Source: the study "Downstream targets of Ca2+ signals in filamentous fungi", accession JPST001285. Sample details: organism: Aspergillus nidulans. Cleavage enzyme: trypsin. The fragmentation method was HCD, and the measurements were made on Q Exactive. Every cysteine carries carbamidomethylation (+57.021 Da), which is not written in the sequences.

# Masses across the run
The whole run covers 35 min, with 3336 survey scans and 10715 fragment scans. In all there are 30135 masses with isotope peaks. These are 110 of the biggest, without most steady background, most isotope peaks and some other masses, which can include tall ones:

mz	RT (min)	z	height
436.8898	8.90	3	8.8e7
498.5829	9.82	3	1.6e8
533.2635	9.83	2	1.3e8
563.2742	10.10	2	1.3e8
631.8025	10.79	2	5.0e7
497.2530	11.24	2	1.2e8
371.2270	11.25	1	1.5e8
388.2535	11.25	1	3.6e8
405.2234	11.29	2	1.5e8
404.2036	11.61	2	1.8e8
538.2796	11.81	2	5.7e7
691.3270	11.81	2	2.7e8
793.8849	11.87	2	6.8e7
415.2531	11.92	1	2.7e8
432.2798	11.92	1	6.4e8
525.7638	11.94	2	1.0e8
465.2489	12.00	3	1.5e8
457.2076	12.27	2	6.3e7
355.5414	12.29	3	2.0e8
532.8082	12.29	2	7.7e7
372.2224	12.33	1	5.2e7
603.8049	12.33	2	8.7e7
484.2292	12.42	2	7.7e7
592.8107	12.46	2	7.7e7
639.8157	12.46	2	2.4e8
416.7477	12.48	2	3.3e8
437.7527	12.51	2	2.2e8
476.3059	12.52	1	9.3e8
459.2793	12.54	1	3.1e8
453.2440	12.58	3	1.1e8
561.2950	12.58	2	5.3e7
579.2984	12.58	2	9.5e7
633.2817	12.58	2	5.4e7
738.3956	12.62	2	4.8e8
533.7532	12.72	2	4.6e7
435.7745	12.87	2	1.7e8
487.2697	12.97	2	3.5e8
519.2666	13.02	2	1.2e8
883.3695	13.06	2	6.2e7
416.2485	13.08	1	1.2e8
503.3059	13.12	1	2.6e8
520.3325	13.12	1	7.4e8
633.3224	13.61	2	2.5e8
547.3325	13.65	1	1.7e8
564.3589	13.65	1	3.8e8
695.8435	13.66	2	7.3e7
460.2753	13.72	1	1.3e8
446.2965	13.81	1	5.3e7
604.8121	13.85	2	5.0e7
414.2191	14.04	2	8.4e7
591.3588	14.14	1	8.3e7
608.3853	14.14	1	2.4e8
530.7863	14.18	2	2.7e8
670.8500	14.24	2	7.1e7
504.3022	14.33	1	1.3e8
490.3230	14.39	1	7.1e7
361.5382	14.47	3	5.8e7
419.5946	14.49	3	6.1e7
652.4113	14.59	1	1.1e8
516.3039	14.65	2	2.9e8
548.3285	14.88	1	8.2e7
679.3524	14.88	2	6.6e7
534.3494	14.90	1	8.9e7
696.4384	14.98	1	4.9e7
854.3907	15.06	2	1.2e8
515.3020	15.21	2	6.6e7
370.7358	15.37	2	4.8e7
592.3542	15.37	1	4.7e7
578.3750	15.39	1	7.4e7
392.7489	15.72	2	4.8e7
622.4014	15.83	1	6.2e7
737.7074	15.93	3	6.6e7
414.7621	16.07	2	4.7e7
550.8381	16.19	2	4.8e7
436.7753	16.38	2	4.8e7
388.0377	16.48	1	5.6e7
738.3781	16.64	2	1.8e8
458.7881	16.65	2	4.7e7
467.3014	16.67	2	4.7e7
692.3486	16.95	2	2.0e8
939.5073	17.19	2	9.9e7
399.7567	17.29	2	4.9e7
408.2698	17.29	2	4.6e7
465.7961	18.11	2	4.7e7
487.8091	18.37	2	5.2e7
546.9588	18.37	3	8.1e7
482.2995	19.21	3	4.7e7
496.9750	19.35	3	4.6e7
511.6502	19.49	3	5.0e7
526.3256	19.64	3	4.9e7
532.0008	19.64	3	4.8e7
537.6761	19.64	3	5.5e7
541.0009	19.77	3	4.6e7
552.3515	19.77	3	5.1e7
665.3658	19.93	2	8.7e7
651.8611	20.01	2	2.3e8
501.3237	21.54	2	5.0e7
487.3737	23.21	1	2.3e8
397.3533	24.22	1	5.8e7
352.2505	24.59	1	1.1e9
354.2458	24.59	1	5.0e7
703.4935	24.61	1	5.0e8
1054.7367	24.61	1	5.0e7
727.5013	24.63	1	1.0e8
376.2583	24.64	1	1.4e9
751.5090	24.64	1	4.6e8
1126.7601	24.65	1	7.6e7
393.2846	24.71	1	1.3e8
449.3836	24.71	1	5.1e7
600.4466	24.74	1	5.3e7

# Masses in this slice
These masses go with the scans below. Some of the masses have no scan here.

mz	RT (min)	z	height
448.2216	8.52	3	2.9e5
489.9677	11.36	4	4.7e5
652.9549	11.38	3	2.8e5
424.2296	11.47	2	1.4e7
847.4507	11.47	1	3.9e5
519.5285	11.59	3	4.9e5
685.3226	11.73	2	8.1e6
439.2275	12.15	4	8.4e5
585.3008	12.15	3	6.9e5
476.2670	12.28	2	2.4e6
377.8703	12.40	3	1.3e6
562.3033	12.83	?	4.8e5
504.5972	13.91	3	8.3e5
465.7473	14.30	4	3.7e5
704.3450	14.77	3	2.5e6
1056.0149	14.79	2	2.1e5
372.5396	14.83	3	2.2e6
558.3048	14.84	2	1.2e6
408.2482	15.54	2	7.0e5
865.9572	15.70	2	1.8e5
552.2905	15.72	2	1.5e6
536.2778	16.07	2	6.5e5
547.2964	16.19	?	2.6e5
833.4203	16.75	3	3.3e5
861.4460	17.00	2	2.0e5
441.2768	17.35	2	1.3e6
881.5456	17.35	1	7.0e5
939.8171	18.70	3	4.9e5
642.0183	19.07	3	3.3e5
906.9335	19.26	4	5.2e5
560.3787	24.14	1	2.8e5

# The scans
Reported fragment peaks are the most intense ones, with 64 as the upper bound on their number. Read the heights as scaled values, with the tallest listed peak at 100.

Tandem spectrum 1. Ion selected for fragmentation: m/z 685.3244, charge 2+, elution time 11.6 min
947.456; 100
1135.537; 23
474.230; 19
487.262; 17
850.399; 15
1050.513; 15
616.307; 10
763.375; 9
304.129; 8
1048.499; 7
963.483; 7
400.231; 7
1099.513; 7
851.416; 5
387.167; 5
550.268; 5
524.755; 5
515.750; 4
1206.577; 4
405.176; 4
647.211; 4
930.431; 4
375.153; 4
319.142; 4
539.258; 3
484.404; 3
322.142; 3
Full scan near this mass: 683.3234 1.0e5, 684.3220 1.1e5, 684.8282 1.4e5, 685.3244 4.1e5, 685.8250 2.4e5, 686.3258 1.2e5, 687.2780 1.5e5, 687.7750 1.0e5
Peptide: YASTPSFESPQR, probability 0.99
Fragment assignments: {"400.23": "y3", "487.26": "y4", "616.31": "y5", "763.38": "y6", "850.40": "y7", "947.46": "y8", "474.23": "y8++", "1048.50": "y9", "524.76": "y9++", "1135.54": "y10", "1206.58": "y11", "322.14": "b3", "930.43": "y8-NH3", "515.75": "y9-H2O++", "304.13": "b3-H2O", "405.18": "b4-H2O"}

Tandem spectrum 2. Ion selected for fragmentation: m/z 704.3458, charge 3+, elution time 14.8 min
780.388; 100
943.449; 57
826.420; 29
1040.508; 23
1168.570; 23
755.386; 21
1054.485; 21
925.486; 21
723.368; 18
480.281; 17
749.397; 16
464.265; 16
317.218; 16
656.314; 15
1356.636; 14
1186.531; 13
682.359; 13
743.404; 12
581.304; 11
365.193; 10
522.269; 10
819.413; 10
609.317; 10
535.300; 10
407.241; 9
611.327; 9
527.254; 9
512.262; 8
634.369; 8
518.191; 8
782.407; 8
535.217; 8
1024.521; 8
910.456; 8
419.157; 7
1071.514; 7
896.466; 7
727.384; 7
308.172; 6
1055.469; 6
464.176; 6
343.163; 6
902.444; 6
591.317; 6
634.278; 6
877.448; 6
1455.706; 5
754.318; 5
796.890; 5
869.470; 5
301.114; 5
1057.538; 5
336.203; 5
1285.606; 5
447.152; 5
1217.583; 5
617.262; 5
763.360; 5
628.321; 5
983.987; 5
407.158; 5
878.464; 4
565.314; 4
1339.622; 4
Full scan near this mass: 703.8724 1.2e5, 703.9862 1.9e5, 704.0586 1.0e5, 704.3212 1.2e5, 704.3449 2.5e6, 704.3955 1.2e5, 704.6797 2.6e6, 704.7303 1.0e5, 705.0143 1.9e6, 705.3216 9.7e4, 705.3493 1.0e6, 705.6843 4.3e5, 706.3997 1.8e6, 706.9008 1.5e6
Peptide: GSFGAVHVAVDQYGNEYAVK, probability 0.99
Fragment assignments: {"317.22": "y3", "480.28": "y4", "609.32": "y5", "723.37": "y6", "780.39": "y7", "943.45": "y8", "1071.51": "y9", "1186.53": "y10", "1285.61": "y11", "1356.64": "y12", "1455.71": "y13", "796.89": "y14++", "910.46": "y17++", "983.99": "y18++", "656.31": "b7", "755.39": "b8", "826.42": "b9", "925.49": "b10", "1040.51": "b11", "1168.57": "b12", "591.32": "y5-H2O", "763.36": "y7-NH3", "1054.49": "y9-NH3", "527.25": "y9-H2O++", "1339.62": "y12-NH3", "628.32": "a7", "727.38": "a8", "301.11": "int. GNE", "308.17": "int. AVH", "336.20": "int. VHV", "343.16": "int. VDQ", "365.19": "int. GAVH", "407.16": "int. DQY", "407.24": "int. AVHV", "464.18": "int. DQYG"}

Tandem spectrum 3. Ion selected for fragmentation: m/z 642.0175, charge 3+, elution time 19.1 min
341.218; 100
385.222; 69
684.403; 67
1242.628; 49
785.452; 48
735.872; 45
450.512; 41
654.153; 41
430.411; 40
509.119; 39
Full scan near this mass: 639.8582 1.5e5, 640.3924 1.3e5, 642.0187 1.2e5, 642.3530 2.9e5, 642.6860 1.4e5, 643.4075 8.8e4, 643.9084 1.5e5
Peptide: LNLILDDGGDLTSLVHTK, probability 0.90
Fragment assignments: {"385.22": "y3", "684.40": "y6", "785.45": "y7", "1242.63": "y12", "735.87": "y14++", "341.22": "b3"}

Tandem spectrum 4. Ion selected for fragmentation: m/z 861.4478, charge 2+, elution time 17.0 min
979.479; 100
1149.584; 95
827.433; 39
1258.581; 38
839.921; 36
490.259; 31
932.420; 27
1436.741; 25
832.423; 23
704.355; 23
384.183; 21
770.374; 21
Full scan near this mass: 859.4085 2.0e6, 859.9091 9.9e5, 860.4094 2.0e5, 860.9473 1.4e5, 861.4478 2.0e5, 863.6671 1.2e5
Peptide: GINSSIAVFQDVTGNAK with an M+1 precursor, probability 0.90
Fragment assignments: {"490.26": "y5", "704.36": "y7", "832.42": "y8", "979.48": "y9", "1149.58": "y11", "1436.74": "y14"}

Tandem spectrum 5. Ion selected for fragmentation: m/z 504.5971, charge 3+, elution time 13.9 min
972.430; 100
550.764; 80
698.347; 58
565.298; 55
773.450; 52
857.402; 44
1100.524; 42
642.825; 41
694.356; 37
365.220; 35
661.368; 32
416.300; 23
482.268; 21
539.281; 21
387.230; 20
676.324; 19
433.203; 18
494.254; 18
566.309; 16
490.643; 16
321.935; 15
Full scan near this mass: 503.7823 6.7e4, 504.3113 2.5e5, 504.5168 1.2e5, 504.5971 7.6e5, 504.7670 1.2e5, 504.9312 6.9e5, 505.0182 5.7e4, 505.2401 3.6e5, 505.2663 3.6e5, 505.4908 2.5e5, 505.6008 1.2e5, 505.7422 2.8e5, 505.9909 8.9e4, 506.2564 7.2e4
Peptide: VQAIKDYEAEFAK, probability 0.99
Fragment assignments: {"365.22": "y3", "565.30": "y5", "857.40": "y7", "972.43": "y8", "1100.52": "y9", "550.76": "y9++", "642.83": "y11++", "676.32": "y6-H2O", "698.35": "y12-NH3++"}

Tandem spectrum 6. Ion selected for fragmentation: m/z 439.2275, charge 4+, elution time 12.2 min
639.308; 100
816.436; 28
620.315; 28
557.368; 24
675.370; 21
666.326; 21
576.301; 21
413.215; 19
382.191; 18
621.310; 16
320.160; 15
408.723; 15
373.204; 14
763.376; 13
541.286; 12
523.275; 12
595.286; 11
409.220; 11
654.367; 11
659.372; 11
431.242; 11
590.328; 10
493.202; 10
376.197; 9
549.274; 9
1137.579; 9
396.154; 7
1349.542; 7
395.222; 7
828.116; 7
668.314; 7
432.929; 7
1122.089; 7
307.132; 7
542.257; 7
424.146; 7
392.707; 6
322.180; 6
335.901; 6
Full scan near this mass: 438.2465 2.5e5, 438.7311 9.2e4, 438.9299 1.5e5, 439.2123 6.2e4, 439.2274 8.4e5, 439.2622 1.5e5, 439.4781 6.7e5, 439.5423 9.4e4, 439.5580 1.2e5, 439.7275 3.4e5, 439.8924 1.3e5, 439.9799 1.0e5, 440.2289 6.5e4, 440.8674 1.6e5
Peptide: ADPVPHISNALPEHEK, probability 0.90
Fragment assignments: {"413.22": "y3", "542.26": "y4", "639.31": "y5", "320.16": "y5++", "1137.58": "y10", "523.28": "y14+++", "409.22": "b8++", "621.31": "y5-H2O", "396.15": "int. EHE", "431.24": "int. PVPH", "493.20": "int. PEHE", "620.32": "int. PHISNA"}

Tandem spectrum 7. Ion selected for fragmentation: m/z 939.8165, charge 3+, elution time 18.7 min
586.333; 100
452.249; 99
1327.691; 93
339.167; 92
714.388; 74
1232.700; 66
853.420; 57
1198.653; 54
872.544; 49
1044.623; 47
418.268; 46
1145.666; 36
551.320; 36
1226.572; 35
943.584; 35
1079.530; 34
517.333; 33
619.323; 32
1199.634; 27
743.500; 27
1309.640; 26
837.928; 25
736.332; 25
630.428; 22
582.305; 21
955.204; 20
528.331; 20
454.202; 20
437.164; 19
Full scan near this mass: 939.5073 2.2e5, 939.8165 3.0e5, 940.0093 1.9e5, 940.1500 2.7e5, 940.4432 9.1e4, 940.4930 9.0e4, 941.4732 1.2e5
Peptide: YAPIHAEAPEFTEQSTTAEILVTGIK with an M+1 precursor, probability 0.98
Fragment assignments: {"418.27": "y4", "517.33": "y5", "630.43": "y6", "743.50": "y7", "872.54": "y8", "943.58": "y9", "1044.62": "y10", "1145.67": "y11", "1232.70": "y12", "582.31": "b5", "853.42": "b8", "1079.53": "b10", "1226.57": "b11", "1309.64": "b12-H2O", "619.32": "int. PIHAEA"}

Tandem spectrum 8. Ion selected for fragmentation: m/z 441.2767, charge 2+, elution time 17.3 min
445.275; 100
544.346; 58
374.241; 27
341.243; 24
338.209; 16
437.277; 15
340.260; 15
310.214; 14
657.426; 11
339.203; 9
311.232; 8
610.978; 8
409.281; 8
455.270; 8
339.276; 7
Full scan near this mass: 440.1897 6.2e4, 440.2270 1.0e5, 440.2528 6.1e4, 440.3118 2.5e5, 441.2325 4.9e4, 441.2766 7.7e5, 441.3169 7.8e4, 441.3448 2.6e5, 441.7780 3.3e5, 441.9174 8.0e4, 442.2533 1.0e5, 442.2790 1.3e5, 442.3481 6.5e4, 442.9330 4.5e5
Peptide: [-17.0265]-QLIVALNK, probability 0.98
Fragment assignments: {"374.24": "y3", "445.28": "y4", "544.35": "y5", "657.43": "y6", "338.21": "b3", "437.28": "b4", "310.21": "a3", "409.28": "a4"}

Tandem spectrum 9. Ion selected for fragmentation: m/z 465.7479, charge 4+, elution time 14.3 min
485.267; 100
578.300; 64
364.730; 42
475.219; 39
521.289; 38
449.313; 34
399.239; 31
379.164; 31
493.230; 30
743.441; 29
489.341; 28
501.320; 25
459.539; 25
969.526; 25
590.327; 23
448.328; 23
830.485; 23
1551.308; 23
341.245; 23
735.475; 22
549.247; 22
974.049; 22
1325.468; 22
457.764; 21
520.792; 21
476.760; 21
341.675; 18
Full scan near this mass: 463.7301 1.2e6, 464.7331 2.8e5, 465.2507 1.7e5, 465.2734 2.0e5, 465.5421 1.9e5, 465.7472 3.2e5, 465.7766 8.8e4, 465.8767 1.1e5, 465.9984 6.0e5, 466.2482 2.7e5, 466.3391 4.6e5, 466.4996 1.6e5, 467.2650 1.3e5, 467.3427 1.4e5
Peptide: YEVTVIDAPGHRDFIK, probability 0.90
Fragment assignments: {"969.53": "y8", "485.27": "y8++", "520.79": "y9++", "578.30": "y10++", "493.23": "b4", "476.76": "y8-NH3++", "475.22": "b4-H2O"}

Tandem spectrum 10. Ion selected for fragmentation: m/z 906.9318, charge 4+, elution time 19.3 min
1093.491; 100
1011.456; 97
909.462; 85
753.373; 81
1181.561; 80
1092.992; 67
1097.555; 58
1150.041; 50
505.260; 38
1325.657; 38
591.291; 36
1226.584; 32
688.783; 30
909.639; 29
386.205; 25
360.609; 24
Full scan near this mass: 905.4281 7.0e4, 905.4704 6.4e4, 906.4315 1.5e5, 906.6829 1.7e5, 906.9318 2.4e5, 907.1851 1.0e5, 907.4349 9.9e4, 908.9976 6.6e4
Peptide: FHTERDPANIPWGQDGAEYIVESTGVFTTQEK with an M+2 precursor, probability 0.90
Fragment assignments: {"505.26": "y4", "753.37": "y6", "909.46": "y8", "1097.56": "y10", "1226.58": "y11", "1325.66": "y12", "1181.56": "b10", "591.29": "b10++", "1011.46": "b18++", "1092.99": "b19++", "386.21": "y3-H2O", "1093.49": "b19++ isotope"}

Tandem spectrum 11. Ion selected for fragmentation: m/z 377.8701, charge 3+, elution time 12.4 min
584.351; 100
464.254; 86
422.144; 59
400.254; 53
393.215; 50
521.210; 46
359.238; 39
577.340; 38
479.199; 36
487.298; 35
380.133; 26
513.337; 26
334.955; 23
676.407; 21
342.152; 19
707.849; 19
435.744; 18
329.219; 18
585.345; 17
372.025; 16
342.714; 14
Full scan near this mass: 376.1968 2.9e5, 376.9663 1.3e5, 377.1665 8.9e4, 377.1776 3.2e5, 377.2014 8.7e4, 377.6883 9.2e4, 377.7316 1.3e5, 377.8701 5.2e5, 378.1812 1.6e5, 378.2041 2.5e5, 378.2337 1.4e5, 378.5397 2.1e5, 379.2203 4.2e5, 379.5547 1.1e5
Peptide: NFGHVLAVM[+15.9949]K, probability 0.99
Fragment assignments: {"393.22": "y3", "464.25": "y4", "577.34": "y5", "676.41": "y6", "435.74": "y8++", "329.22": "y3-CH4SO", "400.25": "y4-CH4SO", "513.34": "y5-CH4SO"}

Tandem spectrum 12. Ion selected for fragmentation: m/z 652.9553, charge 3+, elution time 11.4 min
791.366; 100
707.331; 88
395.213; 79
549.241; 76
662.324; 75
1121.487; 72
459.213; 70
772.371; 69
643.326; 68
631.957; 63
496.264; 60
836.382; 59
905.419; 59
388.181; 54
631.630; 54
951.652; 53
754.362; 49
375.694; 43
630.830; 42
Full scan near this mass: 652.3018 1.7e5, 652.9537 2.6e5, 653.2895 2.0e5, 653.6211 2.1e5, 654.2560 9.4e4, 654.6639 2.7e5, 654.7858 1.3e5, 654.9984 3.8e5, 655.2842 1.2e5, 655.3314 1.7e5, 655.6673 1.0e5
Peptide: YRNDLEGGSEEFTHM[+15.9949]R, probability 0.90
Fragment assignments: {"459.21": "y3", "707.33": "y5", "836.38": "y6", "549.24": "b4", "662.32": "b5", "791.37": "b6", "905.42": "b8", "1121.49": "b10", "395.21": "y3-CH4SO", "496.26": "y4-CH4SO", "643.33": "y5-CH4SO", "772.37": "y6-CH4SO"}

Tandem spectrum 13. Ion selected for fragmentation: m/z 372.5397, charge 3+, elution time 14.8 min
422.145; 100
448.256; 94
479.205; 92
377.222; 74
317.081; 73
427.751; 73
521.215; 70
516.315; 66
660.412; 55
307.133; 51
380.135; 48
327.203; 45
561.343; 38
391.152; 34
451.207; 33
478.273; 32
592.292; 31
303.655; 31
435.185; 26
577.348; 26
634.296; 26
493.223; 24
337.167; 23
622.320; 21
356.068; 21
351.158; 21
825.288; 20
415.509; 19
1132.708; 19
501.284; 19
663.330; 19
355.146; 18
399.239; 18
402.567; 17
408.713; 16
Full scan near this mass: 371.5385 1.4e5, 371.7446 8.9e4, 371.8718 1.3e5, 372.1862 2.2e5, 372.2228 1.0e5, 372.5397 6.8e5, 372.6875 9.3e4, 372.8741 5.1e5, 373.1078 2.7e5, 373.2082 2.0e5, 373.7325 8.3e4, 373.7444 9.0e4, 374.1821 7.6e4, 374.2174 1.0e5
Against scan 11, this peptide measures about 15.99 Da lighter. Shifted by that mass, divided by the ion's charge: scan 11's y3 to 377.22, y4 to 448.26, y5 to 561.34, y6 to 660.41, y8++ to 427.75.
Peptide: NFGHVLAVMK, probability 0.99
Fragment assignments: {"377.22": "y3", "448.26": "y4", "561.34": "y5", "660.41": "y6", "399.24": "y7++", "427.75": "y8++", "501.28": "y9++"}

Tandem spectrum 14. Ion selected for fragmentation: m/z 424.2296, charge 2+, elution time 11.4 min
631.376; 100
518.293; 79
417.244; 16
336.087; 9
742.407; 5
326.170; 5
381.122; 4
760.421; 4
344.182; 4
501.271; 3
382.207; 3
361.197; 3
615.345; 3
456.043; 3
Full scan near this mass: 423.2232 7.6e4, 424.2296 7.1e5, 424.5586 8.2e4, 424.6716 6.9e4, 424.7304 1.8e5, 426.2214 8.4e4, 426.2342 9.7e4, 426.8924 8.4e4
Peptide: SEITELR, probability 0.90
Fragment assignments: {"417.24": "y3", "518.29": "y4", "631.38": "y5", "760.42": "y6", "501.27": "y4-NH3", "742.41": "y6-H2O", "326.17": "int. EIT-H2O", "344.18": "int. EIT"}

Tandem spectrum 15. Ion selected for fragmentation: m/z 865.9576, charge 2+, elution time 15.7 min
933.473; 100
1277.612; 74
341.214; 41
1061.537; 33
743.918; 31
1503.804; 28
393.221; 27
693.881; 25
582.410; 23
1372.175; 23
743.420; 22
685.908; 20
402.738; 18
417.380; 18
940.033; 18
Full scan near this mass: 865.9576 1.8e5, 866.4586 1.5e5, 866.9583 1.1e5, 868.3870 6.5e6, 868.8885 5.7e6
Peptide: VQLLSEQPQTVDFAR, probability 0.90
Fragment assignments: {"393.22": "y3", "933.47": "y8", "1061.54": "y9", "1277.61": "y11", "1503.80": "y13", "341.21": "b3"}

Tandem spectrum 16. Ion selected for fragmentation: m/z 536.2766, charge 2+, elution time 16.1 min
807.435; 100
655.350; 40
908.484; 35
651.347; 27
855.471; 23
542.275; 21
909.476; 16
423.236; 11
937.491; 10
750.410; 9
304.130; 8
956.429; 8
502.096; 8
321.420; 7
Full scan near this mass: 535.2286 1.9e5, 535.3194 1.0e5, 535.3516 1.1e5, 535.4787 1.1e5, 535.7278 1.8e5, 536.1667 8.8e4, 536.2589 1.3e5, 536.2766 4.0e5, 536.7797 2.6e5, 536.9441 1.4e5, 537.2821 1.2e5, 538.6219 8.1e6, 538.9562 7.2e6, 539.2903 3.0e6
Peptide: YTGVDLFTR, probability 0.99
Fragment assignments: {"423.24": "y3", "651.35": "y5", "750.41": "y6", "807.44": "y7", "908.48": "y8", "304.13": "b3-H2O"}

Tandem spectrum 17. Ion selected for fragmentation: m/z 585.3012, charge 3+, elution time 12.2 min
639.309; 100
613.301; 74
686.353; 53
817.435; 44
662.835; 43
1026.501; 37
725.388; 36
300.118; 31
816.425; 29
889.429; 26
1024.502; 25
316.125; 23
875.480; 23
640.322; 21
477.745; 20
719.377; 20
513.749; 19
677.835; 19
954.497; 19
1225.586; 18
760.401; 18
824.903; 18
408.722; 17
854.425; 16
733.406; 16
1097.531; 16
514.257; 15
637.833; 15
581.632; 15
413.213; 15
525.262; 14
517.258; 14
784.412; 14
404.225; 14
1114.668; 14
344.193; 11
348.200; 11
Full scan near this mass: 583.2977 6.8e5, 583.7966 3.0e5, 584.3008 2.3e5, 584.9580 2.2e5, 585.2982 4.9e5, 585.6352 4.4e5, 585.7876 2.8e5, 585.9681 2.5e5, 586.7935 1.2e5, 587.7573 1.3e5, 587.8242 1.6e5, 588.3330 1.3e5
Peptide: ADPVPHISNALPEHEK, probability 0.90
Fragment assignments: {"413.21": "y3", "639.31": "y5", "1024.50": "y9", "637.83": "y11++", "686.35": "y12++", "784.41": "y14++", "677.84": "y12-NH3++", "662.84": "b13-NH3++", "348.20": "int. PHI"}

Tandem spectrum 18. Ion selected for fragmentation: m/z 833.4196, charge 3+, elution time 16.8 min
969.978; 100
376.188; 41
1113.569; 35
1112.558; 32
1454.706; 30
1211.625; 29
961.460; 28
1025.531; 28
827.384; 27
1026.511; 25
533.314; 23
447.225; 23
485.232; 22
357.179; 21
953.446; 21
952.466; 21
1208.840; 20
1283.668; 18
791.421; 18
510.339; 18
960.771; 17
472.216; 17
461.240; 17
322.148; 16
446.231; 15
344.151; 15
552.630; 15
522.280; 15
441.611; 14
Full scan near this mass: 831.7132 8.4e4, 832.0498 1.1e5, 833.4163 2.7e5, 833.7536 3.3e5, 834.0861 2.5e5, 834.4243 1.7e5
Peptide: FEVALPSATQNEVSGEEAEHLIK, probability 0.90
Fragment assignments: {"510.34": "y4", "1025.53": "y9", "1112.56": "y10", "1211.63": "y11", "1454.71": "y13", "969.98": "y18++", "1026.51": "y19++", "376.19": "b3", "447.23": "b4", "961.46": "y18-NH3++", "357.18": "int. PSAT", "485.23": "int. PSATQ", "1113.57": "y10 isotope"}

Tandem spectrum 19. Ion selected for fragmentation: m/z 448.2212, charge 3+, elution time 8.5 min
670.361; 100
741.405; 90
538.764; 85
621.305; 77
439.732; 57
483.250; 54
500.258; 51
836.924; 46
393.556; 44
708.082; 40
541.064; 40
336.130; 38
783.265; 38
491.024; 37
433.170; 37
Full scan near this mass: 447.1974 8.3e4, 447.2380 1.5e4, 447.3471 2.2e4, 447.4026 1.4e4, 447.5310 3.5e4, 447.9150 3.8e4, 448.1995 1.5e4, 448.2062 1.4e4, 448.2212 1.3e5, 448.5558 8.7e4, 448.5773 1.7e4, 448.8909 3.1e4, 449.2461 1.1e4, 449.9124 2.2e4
Peptide: TFESHAGISHTR, probability 0.99
Fragment assignments: {"500.26": "y4", "670.36": "y6", "741.41": "y7", "439.73": "y8++", "483.25": "y9++", "621.31": "y11++", "538.76": "y10-H2O++"}

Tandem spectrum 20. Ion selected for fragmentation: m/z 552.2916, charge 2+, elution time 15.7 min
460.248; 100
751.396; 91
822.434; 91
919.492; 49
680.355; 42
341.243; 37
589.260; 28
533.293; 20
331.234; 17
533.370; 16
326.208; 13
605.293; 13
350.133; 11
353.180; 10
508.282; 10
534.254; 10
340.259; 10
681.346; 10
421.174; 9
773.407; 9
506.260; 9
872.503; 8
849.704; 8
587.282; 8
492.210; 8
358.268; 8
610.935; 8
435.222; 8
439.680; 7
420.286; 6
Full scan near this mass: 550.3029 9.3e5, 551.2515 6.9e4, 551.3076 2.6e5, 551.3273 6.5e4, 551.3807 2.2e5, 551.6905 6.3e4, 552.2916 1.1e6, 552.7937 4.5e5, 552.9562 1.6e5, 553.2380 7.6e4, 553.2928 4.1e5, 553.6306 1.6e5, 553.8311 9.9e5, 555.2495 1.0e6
Peptide: [+42.0106]-AAPAAFSDIAK, probability 0.99
Fragment assignments: {"331.23": "y3", "533.29": "y5", "680.36": "y6", "751.40": "y7", "822.43": "y8", "919.49": "y9", "460.25": "y9++", "353.18": "b4", "350.13": "int. FSD", "421.17": "int. AFSD", "589.26": "int. PAAFSD"}

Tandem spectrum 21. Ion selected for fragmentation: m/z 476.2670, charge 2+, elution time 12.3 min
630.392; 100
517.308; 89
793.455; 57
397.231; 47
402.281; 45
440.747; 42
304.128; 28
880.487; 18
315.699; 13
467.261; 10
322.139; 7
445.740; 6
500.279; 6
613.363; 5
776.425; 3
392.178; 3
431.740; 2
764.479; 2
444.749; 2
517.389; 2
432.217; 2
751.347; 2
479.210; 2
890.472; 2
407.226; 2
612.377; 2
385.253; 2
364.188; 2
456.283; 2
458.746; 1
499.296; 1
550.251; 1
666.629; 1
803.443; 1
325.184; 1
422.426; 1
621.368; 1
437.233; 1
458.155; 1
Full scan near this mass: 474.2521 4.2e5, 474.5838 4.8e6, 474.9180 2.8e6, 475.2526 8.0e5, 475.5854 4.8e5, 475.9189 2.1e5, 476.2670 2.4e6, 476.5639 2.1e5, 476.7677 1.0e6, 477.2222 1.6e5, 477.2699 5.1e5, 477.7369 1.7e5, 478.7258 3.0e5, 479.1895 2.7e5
Peptide: ASYLDVRK, probability 0.99
Fragment assignments: {"402.28": "y3", "517.31": "y4", "630.39": "y5", "315.70": "y5++", "793.46": "y6", "397.23": "y6++", "880.49": "y7", "440.75": "y7++", "322.14": "b3", "550.25": "b5", "385.25": "y3-NH3", "499.30": "y4-H2O", "500.28": "y4-NH3", "612.38": "y5-H2O", "613.36": "y5-NH3", "776.43": "y6-NH3", "431.74": "y7-H2O++", "304.13": "b3-H2O", "467.26": "precursor-H2O++", "364.19": "int. SYL", "392.18": "int. YLD", "479.21": "int. SYLD"}

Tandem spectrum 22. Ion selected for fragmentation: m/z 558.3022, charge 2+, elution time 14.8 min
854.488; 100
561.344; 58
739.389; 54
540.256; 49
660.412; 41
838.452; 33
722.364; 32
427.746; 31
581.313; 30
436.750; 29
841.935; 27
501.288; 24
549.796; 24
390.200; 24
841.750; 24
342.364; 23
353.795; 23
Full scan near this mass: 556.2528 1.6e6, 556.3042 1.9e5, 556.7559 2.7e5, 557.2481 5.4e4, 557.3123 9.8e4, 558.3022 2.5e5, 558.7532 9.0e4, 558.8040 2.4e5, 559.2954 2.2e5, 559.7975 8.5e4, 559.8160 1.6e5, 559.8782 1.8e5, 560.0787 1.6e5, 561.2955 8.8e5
Same neutral mass as scan 13, in a different charge state and at about the same time. Shared peaks include that scan's y5, y6, y8++ and y9++.
Peptide: NFGHVLAVMK, probability 0.90
Fragment assignments: {"561.34": "y5", "660.41": "y6", "854.49": "y8", "427.75": "y8++", "501.29": "y9++", "739.39": "b7", "838.45": "b8", "722.36": "b7-NH3", "549.80": "precursor-NH3++"}

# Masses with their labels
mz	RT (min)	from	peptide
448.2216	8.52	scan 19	TFESHAGISHTR
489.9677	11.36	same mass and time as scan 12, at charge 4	YRNDLEGGSEEFTHM[+15.9949]R
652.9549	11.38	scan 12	YRNDLEGGSEEFTHM[+15.9949]R
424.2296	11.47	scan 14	SEITELR
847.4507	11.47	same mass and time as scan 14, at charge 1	SEITELR
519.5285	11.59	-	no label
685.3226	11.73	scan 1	YASTPSFESPQR
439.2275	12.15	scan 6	ADPVPHISNALPEHEK
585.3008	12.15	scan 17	ADPVPHISNALPEHEK
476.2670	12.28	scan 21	ASYLDVRK
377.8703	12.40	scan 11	NFGHVLAVM[+15.9949]K
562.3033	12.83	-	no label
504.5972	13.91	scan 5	VQAIKDYEAEFAK
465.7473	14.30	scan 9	YEVTVIDAPGHRDFIK
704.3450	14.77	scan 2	GSFGAVHVAVDQYGNEYAVK
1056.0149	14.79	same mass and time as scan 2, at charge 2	GSFGAVHVAVDQYGNEYAVK
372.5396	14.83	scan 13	NFGHVLAVMK
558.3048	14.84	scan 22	NFGHVLAVMK
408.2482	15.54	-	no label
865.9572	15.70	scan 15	VQLLSEQPQTVDFAR
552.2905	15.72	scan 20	[+42.0106]-AAPAAFSDIAK
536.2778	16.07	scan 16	YTGVDLFTR
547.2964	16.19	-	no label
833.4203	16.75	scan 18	FEVALPSATQNEVSGEEAEHLIK
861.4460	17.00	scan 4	GINSSIAVFQDVTGNAK with an M+1 precursor
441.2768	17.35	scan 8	[-17.0265]-QLIVALNK
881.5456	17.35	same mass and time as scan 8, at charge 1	[-17.0265]-QLIVALNK
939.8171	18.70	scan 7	YAPIHAEAPEFTEQSTTAEILVTGIK with an M+1 precursor
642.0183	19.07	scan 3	LNLILDDGGDLTSLVHTK
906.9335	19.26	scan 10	FHTERDPANIPWGQDGAEYIVESTGVFTTQEK with an M+2 precursor
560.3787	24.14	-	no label